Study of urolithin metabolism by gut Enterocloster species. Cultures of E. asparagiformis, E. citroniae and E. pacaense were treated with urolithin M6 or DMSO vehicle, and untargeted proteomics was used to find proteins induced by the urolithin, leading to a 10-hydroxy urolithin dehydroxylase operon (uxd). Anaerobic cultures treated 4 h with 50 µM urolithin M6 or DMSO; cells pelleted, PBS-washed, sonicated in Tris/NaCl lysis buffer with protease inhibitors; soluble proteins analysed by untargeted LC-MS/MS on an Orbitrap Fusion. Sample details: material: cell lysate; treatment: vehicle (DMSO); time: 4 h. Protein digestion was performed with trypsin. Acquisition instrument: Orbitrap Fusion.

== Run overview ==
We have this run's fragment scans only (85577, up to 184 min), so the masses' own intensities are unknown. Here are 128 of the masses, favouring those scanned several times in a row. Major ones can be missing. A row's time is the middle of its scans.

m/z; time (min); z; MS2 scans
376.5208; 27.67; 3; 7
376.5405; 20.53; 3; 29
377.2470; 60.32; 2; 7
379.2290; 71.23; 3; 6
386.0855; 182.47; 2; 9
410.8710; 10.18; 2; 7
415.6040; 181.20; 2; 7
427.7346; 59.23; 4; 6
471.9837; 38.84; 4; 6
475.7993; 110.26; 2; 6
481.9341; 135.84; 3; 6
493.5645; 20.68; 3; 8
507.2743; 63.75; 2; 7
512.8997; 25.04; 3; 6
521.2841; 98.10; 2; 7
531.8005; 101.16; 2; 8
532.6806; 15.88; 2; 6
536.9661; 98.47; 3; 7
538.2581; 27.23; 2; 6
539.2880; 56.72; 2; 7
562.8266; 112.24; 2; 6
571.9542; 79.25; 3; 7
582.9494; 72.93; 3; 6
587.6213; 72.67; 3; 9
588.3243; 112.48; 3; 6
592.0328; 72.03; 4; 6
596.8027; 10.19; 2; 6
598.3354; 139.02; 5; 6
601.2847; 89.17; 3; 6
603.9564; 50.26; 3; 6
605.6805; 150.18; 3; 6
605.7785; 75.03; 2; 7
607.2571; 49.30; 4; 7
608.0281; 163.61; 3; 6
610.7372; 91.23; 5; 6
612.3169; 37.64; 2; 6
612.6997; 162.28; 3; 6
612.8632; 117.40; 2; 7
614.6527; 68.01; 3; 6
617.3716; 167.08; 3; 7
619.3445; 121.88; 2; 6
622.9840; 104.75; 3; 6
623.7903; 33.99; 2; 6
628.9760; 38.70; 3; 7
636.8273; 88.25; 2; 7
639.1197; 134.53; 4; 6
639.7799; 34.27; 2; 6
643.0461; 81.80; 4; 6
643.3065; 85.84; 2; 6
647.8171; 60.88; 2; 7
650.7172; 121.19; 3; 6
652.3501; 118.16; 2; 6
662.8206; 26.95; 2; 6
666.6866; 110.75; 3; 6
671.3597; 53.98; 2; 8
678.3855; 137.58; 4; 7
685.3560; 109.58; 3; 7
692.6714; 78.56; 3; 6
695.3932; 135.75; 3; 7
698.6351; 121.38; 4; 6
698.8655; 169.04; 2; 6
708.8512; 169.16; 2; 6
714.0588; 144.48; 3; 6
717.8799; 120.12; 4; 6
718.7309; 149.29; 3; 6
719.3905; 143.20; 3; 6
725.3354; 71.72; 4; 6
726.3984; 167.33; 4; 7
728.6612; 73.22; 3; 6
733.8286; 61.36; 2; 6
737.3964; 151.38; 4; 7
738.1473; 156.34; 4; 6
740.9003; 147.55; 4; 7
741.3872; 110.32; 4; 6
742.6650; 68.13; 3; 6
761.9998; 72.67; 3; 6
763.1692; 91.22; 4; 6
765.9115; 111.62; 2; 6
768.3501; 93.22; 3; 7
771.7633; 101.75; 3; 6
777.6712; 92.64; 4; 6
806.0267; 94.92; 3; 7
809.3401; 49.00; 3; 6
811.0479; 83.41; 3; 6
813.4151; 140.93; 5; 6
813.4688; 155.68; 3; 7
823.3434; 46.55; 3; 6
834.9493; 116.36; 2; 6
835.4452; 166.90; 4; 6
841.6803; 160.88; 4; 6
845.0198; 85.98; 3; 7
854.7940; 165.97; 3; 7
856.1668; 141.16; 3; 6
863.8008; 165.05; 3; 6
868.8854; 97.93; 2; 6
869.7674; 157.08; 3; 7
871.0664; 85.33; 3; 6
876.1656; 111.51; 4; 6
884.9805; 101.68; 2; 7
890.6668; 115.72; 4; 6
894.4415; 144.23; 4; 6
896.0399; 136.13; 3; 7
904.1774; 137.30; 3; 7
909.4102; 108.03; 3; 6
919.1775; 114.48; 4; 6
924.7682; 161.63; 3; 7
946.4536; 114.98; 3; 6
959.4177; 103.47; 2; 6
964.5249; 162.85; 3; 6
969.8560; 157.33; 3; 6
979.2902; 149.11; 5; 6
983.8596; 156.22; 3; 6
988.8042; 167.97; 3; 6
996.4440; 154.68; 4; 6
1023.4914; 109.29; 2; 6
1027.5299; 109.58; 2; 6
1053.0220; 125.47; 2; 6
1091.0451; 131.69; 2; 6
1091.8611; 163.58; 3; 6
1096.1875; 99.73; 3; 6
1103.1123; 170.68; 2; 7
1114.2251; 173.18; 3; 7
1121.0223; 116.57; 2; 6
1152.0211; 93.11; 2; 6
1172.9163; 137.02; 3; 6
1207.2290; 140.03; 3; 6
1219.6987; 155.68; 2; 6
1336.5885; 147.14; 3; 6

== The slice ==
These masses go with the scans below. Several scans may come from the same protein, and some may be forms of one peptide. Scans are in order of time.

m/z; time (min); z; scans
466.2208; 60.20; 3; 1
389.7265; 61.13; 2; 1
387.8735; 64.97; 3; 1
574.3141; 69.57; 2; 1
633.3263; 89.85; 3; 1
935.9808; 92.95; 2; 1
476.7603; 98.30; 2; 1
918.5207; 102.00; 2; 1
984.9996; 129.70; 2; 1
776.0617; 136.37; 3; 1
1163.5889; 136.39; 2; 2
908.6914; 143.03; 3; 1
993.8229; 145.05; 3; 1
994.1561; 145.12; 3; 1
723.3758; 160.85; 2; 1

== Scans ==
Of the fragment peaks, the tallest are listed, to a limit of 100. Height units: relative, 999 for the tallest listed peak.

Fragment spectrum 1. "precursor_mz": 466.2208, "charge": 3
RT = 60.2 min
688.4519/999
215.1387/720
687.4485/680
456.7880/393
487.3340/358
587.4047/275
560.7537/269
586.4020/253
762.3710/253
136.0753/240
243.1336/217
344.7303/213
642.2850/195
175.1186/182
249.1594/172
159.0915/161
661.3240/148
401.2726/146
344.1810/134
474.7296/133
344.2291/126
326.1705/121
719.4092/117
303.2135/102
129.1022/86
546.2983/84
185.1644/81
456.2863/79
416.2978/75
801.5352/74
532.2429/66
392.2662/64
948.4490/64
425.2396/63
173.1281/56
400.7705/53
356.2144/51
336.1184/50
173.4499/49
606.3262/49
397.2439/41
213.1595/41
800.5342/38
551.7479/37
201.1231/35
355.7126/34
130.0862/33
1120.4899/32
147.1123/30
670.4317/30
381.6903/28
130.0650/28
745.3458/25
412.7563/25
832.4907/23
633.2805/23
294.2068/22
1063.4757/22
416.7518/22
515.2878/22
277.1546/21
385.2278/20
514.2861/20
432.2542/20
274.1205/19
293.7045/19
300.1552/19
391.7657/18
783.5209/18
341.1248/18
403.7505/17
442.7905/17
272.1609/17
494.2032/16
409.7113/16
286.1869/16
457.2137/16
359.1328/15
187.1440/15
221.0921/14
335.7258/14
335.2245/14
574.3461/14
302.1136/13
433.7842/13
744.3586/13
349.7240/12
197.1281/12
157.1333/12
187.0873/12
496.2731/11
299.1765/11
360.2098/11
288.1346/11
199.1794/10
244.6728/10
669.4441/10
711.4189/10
Candidates, best first:
1. IYGDWTDNEKR	high, 99%
Peak annotations:
- 136.0753: immonium Y
- 159.0915: immonium W
- 175.1186: y1
- 249.1594: a2
- 277.1546: b2
- 286.1869: y2-NH3
- 303.2135: y2
- 336.1184: int(YGD)
- 359.1328: int(GDW)
- 381.6903: y6++
- 432.2542: y3
- 474.7296: y7++
- 532.2429: y8++
- 546.2983: y4
- 551.7479: y9-H2O++
- 560.7537: y9++
- 633.2805: y10-H2O++
- 642.2850: y10++
- 661.3240: y5
- 744.3586: y6-H2O
- 745.3458: y6-NH3
- 762.3710: y6
- 948.4490: y7
- 1063.4757: y8
- 1120.4899: y9

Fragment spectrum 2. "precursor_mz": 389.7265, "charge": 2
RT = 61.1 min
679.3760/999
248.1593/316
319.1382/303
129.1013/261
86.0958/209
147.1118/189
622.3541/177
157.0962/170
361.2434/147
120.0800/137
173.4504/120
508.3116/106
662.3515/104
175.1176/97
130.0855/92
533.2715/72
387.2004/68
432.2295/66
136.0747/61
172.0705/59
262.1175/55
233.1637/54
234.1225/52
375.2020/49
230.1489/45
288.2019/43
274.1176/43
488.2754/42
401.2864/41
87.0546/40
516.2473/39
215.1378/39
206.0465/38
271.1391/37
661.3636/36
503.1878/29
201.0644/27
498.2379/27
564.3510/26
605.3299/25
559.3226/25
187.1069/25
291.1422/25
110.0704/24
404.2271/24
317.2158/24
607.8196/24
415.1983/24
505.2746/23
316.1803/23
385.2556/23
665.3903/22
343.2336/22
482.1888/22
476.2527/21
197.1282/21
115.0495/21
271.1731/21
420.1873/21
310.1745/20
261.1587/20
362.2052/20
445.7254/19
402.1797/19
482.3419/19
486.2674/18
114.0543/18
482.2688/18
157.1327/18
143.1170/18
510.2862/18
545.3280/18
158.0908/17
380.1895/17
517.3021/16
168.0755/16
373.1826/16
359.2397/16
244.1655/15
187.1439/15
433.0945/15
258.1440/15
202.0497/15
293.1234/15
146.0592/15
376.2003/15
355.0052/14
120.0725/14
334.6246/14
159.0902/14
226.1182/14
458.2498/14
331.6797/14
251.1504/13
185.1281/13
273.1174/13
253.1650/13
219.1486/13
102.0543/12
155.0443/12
Candidates, best first:
1. VGNFLTK	fairly high, 95%
Peak annotations:
- 86.0958: immonium L/I
- 87.0546: immonium N
- 120.0800: immonium F
- 129.1013: a2
- 130.0855: y1-NH3
- 147.1118: y1
- 157.0962: b2
- 172.0705: int(GN)
- 187.1439: int(LT-CO)
- 197.1282: int(LT-H2O)
- 215.1378: int(LT)
- 230.1489: y2-H2O
- 233.1637: int(FL-CO)
- 234.1225: int(NF-CO)
- 248.1593: y2
- 261.1587: int(FL)
- 262.1175: int(NF)
- 271.1391: b3
- 319.1382: int(GNF)
- 331.6797: y6-NH3++
- 343.2336: y3-H2O
- 361.2434: y3
- 362.2052: int(FLT)
- 375.2020: int(NFL)
- 508.3116: y4
- 605.3299: y5-NH3
- 622.3541: y5
- 661.3636: y6-H2O
- 662.3515: y6-NH3
- 679.3760: y6

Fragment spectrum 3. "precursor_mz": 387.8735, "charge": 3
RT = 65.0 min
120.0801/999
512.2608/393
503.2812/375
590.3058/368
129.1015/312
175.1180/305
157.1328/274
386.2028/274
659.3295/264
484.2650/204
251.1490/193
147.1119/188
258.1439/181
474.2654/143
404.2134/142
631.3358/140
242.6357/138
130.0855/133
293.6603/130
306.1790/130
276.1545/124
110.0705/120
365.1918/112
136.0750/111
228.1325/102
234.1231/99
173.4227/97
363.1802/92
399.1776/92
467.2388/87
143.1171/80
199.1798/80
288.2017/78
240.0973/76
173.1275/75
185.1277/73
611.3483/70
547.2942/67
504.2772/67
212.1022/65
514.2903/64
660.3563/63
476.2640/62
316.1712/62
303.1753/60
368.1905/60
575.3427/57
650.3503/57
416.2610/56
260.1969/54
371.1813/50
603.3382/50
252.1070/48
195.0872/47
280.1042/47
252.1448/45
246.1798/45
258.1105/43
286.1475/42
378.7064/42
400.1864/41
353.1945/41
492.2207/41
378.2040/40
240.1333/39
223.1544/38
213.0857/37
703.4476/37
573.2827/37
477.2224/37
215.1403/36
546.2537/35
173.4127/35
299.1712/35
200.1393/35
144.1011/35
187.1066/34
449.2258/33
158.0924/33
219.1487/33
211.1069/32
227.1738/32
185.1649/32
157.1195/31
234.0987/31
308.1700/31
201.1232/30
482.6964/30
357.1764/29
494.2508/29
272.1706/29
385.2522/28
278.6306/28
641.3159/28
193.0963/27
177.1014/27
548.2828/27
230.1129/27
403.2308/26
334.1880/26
Candidates, best first:
1. LHGGFFVQEK	high, 99%
Peak annotations:
- 110.0705: immonium H
- 120.0801: immonium F
- 129.1015: y1-H2O
- 130.0855: y1-NH3
- 147.1119: y1
- 223.1544: a2
- 251.1490: b2
- 252.1070: int(HGG)
- 252.1448: y4++
- 258.1439: y2-H2O
- 276.1545: y2
- 308.1700: b3
- 357.1764: int(VQE)
- 365.1918: b4
- 386.2028: y3-H2O
- 399.1776: int(HGGF)
- 404.2134: y3
- 484.2650: a5
- 494.2508: b5-H2O
- 503.2812: y4
- 512.2608: b5
- 631.3358: a6
- 641.3159: b6-H2O
- 650.3503: y5
- 659.3295: b6

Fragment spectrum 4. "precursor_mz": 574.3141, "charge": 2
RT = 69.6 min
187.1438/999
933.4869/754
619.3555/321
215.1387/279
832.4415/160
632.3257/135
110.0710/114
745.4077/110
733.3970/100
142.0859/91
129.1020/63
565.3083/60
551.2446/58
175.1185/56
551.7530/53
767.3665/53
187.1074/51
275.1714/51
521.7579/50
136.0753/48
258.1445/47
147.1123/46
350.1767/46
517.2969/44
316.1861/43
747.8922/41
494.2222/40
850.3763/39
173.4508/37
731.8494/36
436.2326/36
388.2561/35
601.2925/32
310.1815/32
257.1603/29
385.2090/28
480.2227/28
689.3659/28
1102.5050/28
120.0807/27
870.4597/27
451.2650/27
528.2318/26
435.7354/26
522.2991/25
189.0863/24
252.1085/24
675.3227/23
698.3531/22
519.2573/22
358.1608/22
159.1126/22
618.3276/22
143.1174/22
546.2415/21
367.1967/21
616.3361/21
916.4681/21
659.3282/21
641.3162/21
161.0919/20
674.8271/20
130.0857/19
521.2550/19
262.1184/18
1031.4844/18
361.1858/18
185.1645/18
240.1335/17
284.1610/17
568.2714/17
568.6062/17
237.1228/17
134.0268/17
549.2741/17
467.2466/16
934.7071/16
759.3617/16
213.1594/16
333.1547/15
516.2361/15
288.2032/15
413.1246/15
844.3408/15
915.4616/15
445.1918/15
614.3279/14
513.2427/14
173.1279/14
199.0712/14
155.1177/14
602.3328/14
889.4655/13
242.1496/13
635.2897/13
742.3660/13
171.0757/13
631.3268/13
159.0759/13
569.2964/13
Candidates, best first:
1. TITSIDEIQK	high, 99%
Peak annotations:
- 129.1020: y1-H2O
- 130.0857: y1-NH3
- 147.1123: y1
- 161.0919: int(TS-CO)
- 171.0757: int(TS-H2O)
- 187.1438: a2
- 189.0863: int(TS)
- 215.1387: b2
- 242.1496: int(IQ)
- 257.1603: y2-H2O
- 258.1445: y2-NH3
- 275.1714: y2
- 316.1861: b3
- 358.1608: int(IDE)
- 385.2090: b4-H2O
- 388.2561: y3
- 445.1918: int(SIDE)
- 467.2466: y8++
- 517.2969: y4
- 565.3083: p-H2O++
- 631.3268: b6
- 632.3257: y5
- 742.3660: b7-H2O
- 745.4077: y6
- 832.4415: y7
- 916.4681: y8-NH3
- 933.4869: y8

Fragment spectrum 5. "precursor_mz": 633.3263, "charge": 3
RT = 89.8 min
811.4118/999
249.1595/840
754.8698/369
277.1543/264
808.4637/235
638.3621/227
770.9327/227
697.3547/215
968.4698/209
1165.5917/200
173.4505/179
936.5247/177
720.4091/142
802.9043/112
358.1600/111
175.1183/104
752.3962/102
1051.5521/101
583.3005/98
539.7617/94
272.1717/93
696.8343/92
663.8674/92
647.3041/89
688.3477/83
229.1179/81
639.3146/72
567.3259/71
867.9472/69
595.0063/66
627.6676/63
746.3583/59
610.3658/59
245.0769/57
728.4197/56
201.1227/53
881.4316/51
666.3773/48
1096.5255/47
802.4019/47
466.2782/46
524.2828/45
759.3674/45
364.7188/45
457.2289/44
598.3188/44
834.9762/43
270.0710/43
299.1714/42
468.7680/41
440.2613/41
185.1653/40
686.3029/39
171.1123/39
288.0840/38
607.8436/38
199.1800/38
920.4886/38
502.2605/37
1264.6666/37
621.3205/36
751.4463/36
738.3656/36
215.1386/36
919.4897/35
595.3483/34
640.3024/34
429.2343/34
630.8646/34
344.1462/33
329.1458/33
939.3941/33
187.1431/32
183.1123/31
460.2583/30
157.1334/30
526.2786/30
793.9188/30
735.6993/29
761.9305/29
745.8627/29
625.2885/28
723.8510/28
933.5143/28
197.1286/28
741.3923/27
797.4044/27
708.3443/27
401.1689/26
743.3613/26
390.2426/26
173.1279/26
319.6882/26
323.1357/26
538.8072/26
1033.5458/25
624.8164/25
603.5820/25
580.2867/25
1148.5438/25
Candidates, best first:
1. YILDEVNDQGIATYKR	high, 99%
Peak annotations:
- 171.1123: int(GI)
- 175.1183: y1
- 201.1227: int(LD-CO)
- 229.1179: int(LD)
- 245.0769: int(DE)
- 249.1595: a2
- 277.1543: b2
- 299.1714: int(QGI)
- 319.6882: y5++
- 329.1458: int(VND)
- 344.1462: int(DEV)
- 358.1600: int(LDE)
- 390.2426: b3
- 457.2289: int(LDEV)
- 460.2583: y8-NH3++
- 466.2782: y3
- 468.7680: y8++
- 526.2786: y9++
- 567.3259: y4
- 583.3005: y10++
- 638.3621: y5
- 688.3477: y12-H2O++
- 697.3547: y12++
- 745.8627: y13-H2O++
- 746.3583: y13-NH3++
- 751.4463: y6
- 754.8698: y13++
- 802.4019: y14-H2O++
- 802.9043: y14-NH3++
- 808.4637: y7
- 811.4118: y14++
- 867.9472: y15++
- 919.4897: y8-NH3
- 920.4886: y8-NH3 iso1
- 936.5247: y8
- 1033.5458: y9-H2O
- 1051.5521: y9
- 1165.5917: y10
- 1264.6666: y11

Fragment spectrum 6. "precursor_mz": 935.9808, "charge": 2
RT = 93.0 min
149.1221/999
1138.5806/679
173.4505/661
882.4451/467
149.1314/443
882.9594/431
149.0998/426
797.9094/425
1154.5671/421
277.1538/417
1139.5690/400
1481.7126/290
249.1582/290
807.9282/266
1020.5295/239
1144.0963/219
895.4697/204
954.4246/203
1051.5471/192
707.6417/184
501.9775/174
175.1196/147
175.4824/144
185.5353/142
Candidates, best first:
1. YILDEVSDQGIATYKR	fairly high, 90%
Peak annotations:
- 175.1196: y1
- 249.1582: a2
- 277.1538: b2
- 797.9094: y14++
- 1051.5471: y9
- 1138.5806: y10
- 1481.7126: y13

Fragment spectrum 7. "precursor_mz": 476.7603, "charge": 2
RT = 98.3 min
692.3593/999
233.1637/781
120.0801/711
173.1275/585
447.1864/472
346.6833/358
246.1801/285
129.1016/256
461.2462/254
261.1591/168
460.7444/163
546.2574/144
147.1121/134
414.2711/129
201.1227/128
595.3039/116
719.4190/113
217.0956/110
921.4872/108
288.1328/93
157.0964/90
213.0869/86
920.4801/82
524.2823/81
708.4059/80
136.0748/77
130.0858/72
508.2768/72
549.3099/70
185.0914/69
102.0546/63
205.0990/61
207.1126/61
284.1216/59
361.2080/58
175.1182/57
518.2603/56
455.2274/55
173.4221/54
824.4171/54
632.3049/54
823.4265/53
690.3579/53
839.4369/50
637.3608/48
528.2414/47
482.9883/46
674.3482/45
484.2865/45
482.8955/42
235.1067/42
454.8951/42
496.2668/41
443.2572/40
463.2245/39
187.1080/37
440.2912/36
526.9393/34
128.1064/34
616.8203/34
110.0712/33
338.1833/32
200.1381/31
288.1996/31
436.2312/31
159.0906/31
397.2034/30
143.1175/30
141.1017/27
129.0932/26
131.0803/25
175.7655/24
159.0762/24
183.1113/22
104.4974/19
Candidates, best first:
1. IFPSFDVK	high, 99%
Peak annotations:
- 120.0801: immonium F
- 129.1016: y1-H2O
- 130.0858: y1-NH3
- 147.1121: y1
- 157.0964: int(PS-CO)
- 185.0914: int(PS)
- 207.1126: int(SF-CO)
- 217.0956: int(SF-H2O)
- 233.1637: a2
- 235.1067: int(SF)
- 246.1801: y2
- 261.1591: b2
- 346.6833: y6++
- 361.2080: y3
- 447.1864: int(PSFD)
- 508.2768: y4
- 546.2574: int(PSFDV)
- 595.3039: y5
- 674.3482: y6-H2O
- 692.3593: y6
- 839.4369: y7

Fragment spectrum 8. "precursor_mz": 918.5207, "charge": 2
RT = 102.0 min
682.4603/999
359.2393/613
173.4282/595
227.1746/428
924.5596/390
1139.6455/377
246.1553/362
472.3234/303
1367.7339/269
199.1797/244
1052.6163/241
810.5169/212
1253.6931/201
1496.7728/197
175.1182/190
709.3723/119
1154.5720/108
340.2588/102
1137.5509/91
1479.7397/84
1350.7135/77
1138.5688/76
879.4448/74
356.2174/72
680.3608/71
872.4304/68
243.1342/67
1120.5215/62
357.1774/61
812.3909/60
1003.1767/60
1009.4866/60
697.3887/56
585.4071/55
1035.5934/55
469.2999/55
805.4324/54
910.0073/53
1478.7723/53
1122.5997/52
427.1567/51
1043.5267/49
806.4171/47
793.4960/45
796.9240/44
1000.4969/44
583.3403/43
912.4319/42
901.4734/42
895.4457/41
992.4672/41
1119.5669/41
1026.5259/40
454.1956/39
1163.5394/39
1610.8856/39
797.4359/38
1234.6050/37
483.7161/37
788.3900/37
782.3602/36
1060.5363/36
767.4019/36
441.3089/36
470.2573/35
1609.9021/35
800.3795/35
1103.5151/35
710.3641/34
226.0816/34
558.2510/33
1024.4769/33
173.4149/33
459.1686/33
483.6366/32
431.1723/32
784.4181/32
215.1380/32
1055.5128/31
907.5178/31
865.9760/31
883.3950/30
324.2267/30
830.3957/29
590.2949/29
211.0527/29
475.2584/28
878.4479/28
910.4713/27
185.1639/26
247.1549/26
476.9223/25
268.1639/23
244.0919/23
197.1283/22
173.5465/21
Candidates, best first:
1. LLIENNSQNQPIILAR	high, 99%
Peak annotations:
- 175.1182: y1
- 199.1797: a2
- 215.1380: int(IE-CO)
- 226.0816: int(EN-H2O)
- 227.1746: b2
- 243.1342: int(IE)
- 244.0919: int(EN)
- 246.1553: y2
- 324.2267: int(PII)
- 340.2588: b3
- 356.2174: int(LIE)
- 357.1774: int(IEN)
- 359.2393: y3
- 441.3089: a4
- 469.2999: b4
- 470.2573: int(LIEN)
- 472.3234: y4
- 583.3403: b5
- 585.4071: y5
- 680.3608: b6-NH3
- 682.4603: y6
- 697.3887: b6
- 784.4181: b7
- 793.4960: y7-NH3
- 796.9240: y14-NH3++
- 805.4324: y14++
- 810.5169: y7
- 895.4457: b8-NH3
- 910.0073: p-NH3++
- 924.5596: y8
- 1009.4866: b9-NH3
- 1026.5259: b9
- 1035.5934: y9-NH3
- 1052.6163: y9
- 1137.5509: b10-NH3
- 1139.6455: y10
- 1154.5720: b10
- 1234.6050: b11-NH3
- 1253.6931: y11
- 1350.7135: y12-NH3
- 1367.7339: y12
- 1478.7723: y13-H2O
- 1479.7397: y13-NH3
- 1496.7728: y13

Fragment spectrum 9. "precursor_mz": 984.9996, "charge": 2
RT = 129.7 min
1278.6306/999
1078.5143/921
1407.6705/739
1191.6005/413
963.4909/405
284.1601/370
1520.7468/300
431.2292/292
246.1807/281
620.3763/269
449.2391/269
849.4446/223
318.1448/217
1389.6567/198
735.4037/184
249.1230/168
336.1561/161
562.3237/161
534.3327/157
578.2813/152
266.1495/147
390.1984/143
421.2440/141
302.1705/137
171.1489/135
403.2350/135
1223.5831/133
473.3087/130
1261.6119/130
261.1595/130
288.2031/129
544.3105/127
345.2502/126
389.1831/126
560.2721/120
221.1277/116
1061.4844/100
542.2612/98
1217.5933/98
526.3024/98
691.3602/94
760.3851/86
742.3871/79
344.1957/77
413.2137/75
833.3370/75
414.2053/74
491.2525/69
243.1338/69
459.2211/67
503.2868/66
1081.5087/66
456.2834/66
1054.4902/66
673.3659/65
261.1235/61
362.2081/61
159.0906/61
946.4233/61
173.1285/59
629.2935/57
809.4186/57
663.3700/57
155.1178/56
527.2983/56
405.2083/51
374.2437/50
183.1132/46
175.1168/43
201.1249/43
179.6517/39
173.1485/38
Candidates, best first:
1. LSTFLESLDNNDFQVVK	high, 99%
Peak annotations:
- 173.1285: a2
- 183.1132: b2-H2O
- 201.1249: b2
- 221.1277: int(TF-CO)
- 243.1338: int(LE)
- 246.1807: y2
- 249.1230: int(TF)
- 261.1595: int(FL)
- 284.1601: b3-H2O
- 302.1705: b3
- 318.1448: int(STF-H2O)
- 336.1561: int(STF)
- 344.1957: int(TFL-H2O)
- 345.2502: y3
- 362.2081: int(TFL)
- 421.2440: a4
- 431.2292: b4-H2O
- 449.2391: b4
- 456.2834: y4-NH3
- 473.3087: y4
- 491.2525: int(TFLE)
- 544.3105: b5-H2O
- 562.3237: b5
- 620.3763: y5
- 663.3700: a6
- 691.3602: b6
- 735.4037: y6
- 760.3851: b7-H2O
- 849.4446: y7
- 963.4909: y8
- 1061.4844: y9-NH3
- 1078.5143: y9
- 1191.6005: y10
- 1261.6119: y11-NH3
- 1278.6306: y11
- 1389.6567: y12-H2O
- 1407.6705: y12
- 1520.7468: y13

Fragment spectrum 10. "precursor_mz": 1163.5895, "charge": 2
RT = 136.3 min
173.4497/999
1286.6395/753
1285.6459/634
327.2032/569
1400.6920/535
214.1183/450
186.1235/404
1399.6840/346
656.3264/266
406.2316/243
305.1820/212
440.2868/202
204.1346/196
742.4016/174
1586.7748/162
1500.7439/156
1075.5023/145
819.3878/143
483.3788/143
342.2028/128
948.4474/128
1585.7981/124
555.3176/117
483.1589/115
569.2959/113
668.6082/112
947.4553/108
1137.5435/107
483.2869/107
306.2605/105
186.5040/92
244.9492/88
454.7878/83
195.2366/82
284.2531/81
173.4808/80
Candidates, best first:
1. NVLLDWSVNPIQQYSYTTGK	high, 99%
Peak annotations:
- 186.1235: a2
- 204.1346: y2
- 214.1183: b2
- 305.1820: y3
- 327.2032: b3
- 342.2028: int(LLD)
- 406.2316: y4
- 440.2868: b4
- 555.3176: b5
- 569.2959: y5
- 656.3264: y6
- 819.3878: y7
- 947.4553: y8
- 1075.5023: y9
- 1285.6459: y11
- 1286.6395: y11 iso1
- 1399.6840: y12
- 1400.6920: y12 iso1
- 1585.7981: y14

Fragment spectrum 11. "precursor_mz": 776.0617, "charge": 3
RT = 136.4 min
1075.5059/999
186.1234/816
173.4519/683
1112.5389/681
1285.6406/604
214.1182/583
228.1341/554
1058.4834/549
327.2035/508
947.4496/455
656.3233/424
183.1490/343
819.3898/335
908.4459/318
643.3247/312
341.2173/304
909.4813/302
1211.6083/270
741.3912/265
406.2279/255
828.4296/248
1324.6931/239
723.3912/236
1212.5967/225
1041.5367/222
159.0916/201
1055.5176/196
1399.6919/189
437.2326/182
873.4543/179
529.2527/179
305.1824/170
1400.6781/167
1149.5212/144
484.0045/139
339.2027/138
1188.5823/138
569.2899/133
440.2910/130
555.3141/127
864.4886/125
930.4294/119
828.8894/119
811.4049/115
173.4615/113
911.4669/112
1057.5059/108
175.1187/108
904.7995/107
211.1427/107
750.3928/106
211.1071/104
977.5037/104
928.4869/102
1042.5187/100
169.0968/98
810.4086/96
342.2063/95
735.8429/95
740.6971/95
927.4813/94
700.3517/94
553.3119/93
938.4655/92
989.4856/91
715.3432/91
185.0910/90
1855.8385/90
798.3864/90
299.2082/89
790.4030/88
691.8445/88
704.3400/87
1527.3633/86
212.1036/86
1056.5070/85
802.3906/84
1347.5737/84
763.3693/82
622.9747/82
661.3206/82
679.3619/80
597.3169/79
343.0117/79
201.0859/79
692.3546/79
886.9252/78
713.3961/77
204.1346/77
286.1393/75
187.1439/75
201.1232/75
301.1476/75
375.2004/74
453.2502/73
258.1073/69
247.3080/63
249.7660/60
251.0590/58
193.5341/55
The same neutral mass as scan 10, in a different charge state and at about the same time. The peaks in common include scan 10's y4, y5, y6, y7, y8, y9, y11 and y12.
Candidates, best first:
1. NVLLDWSVNPIQQYSYTTGK	high, 99%
Peak annotations:
- 159.0916: immonium W
- 183.1490: int(PI-CO)
- 186.1234: a2
- 204.1346: y2
- 211.1427: int(PI)
- 212.1036: int(NP)
- 214.1182: b2
- 299.2082: a3
- 305.1824: y3
- 327.2035: b3
- 339.2027: int(PIQ)
- 406.2279: y4
- 440.2910: b4
- 529.2527: y9-H2O++
- 555.3141: b5
- 569.2899: y5
- 643.3247: y11++
- 656.3233: y6
- 691.8445: y12-NH3++
- 700.3517: y12++
- 713.3961: a6
- 723.3912: b6-H2O
- 741.3912: b6
- 810.4086: b7-H2O
- 811.4049: b7-NH3
- 819.3898: y7
- 828.4296: b7
- 909.4813: b8-H2O
- 927.4813: b8
- 928.4869: b8 iso1
- 930.4294: y8-NH3
- 947.4496: y8
- 1041.5367: b9
- 1057.5059: y9-H2O
- 1058.4834: y9-NH3
- 1075.5059: y9
- 1188.5823: y10
- 1285.6406: y11
- 1399.6919: y12

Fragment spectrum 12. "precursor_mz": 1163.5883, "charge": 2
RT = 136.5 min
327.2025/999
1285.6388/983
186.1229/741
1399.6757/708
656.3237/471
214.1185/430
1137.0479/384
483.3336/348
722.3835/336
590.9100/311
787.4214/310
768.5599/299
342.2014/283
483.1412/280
Same neutral mass as scan 11, in a different charge state and at about the same time. The peaks in common include that scan's b2, b3, y6, y11 and y12.
Candidates, best first:
1. NVLLDWSVNPIQQYSYTTGK	fairly high, 90%
Peak annotations:
- 186.1229: a2
- 214.1185: b2
- 327.2025: b3
- 342.2014: int(LLD)
- 656.3237: y6
- 1285.6388: y11
- 1399.6757: y12

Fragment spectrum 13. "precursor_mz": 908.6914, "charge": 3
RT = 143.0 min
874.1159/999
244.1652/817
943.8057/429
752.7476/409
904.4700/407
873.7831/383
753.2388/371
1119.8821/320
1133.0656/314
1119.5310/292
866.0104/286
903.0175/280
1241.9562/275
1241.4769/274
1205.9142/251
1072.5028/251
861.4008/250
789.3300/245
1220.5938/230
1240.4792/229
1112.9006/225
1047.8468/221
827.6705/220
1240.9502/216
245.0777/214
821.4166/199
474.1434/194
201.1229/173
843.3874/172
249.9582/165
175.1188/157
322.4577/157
Candidates, best first: not identified

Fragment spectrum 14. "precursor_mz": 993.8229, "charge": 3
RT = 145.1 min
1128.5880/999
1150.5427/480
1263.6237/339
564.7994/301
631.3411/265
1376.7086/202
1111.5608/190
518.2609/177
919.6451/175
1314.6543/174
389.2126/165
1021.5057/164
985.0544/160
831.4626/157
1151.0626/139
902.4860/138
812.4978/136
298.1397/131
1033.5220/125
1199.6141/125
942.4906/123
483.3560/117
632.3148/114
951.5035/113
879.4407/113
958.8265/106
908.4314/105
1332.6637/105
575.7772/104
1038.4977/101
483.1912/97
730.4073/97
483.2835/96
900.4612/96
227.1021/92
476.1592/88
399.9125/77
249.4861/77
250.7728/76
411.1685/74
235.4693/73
Candidates, best first:
1. AAC[+58.0055]DTFKLLEIISSDDAPEATVIENQK	fairly high, 90%
Peak annotations:
- 227.1021: int(PE)
- 298.1397: int(APE)
- 389.2126: y3
- 518.2609: y4
- 564.7994: y10++
- 575.7772: b10++
- 631.3411: y5
- 632.3148: b11++
- 730.4073: y6
- 831.4626: y7
- 902.4860: y8
- 908.4314: b8
- 1021.5057: b9
- 1111.5608: y10-NH3
- 1128.5880: y10
- 1150.5427: b10
- 1199.6141: y11
- 1263.6237: b11
- 1314.6543: y12
- 1376.7086: b12

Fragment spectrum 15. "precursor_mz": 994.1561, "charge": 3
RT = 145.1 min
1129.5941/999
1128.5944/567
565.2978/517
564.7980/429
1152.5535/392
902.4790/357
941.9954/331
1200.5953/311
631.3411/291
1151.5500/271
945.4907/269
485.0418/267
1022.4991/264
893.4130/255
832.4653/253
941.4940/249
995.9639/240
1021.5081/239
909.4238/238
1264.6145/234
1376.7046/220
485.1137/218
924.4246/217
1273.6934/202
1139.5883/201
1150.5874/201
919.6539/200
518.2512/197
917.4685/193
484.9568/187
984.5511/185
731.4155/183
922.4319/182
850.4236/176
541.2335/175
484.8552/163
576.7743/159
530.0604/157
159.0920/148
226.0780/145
Candidates, best first:
1. AAC[+58.0055]DTFKLLEIISSDDAPEATVIENQK via the M+1 peak	low, 60%
Peak annotations:
- 518.2512: y4
- 564.7980: y10++
- 565.2978: y10++ iso1
- 631.3411: y5
- 902.4790: y8
- 1021.5081: b9
- 1128.5944: y10
- 1129.5941: y10 iso1
- 1376.7046: b12

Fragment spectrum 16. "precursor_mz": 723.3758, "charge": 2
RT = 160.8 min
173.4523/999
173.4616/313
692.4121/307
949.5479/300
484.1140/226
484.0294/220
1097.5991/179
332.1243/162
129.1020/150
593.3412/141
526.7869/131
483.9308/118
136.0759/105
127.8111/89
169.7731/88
Candidates, best first:
1. DSFFSGLVTAFVR	fairly high, 90%
Peak annotations:
- 332.1243: b3-H2O
- 593.3412: y5
- 692.4121: y6
- 949.5479: y9

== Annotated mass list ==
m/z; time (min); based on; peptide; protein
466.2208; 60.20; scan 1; IYGDWTDNEKR; Uncharacterized LabA/DUF88 family protein (A0ABV2FRJ7)
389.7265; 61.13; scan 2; VGNFLTK; Uncharacterized LabA/DUF88 family protein (A0ABV2FRJ7)
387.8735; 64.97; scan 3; LHGGFFVQEK; Uncharacterized LabA/DUF88 family protein (A0ABV2FRJ7)
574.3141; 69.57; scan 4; TITSIDEIQK; Uncharacterized LabA/DUF88 family protein (A0ABV2FRJ7)
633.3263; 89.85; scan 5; YILDEVNDQGIATYKR; Uncharacterized LabA/DUF88 family protein (A0ABV2FRJ7)
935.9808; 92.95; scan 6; YILDEVSDQGIATYKR; a variant or close relative of Uncharacterized LabA/DUF88 family protein (A0ABV2FRJ7)
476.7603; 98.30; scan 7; IFPSFDVK; Uncharacterized LabA/DUF88 family protein (A0ABV2FRJ7)
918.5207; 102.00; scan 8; LLIENNSQNQPIILAR; Uncharacterized LabA/DUF88 family protein (A0ABV2FRJ7)
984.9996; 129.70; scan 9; LSTFLESLDNNDFQVVK; Uncharacterized LabA/DUF88 family protein (A0ABV2FRJ7)
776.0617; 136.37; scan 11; NVLLDWSVNPIQQYSYTTGK; Uncharacterized LabA/DUF88 family protein (A0ABV2FRJ7)
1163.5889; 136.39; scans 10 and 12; NVLLDWSVNPIQQYSYTTGK; Uncharacterized LabA/DUF88 family protein (A0ABV2FRJ7)
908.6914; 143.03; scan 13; unlabelled; -
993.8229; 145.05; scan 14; AAC[+58.0055]DTFKLLEIISSDDAPEATVIENQK; Uncharacterized LabA/DUF88 family protein (A0ABV2FRJ7)
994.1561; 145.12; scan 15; AAC[+58.0055]DTFKLLEIISSDDAPEATVIENQK via the M+1 peak (uncertain); Uncharacterized LabA/DUF88 family protein (A0ABV2FRJ7), if the peptide is right
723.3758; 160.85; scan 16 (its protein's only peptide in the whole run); DSFFSGLVTAFVR; ABC transporter permease subunit (A0AA41FML9) (rests on one peptide)

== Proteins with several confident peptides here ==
- Scans 1, 2, 3, 4, 5, 6, 7, 8, 9, 10, 11, 12 and 14: 11 peptides of Uncharacterized LabA/DUF88 family protein (ABID13_000252, A0ABV2FRJ7, Enterocloster citroniae) or of its close relatives. Scan 15 may belong here too.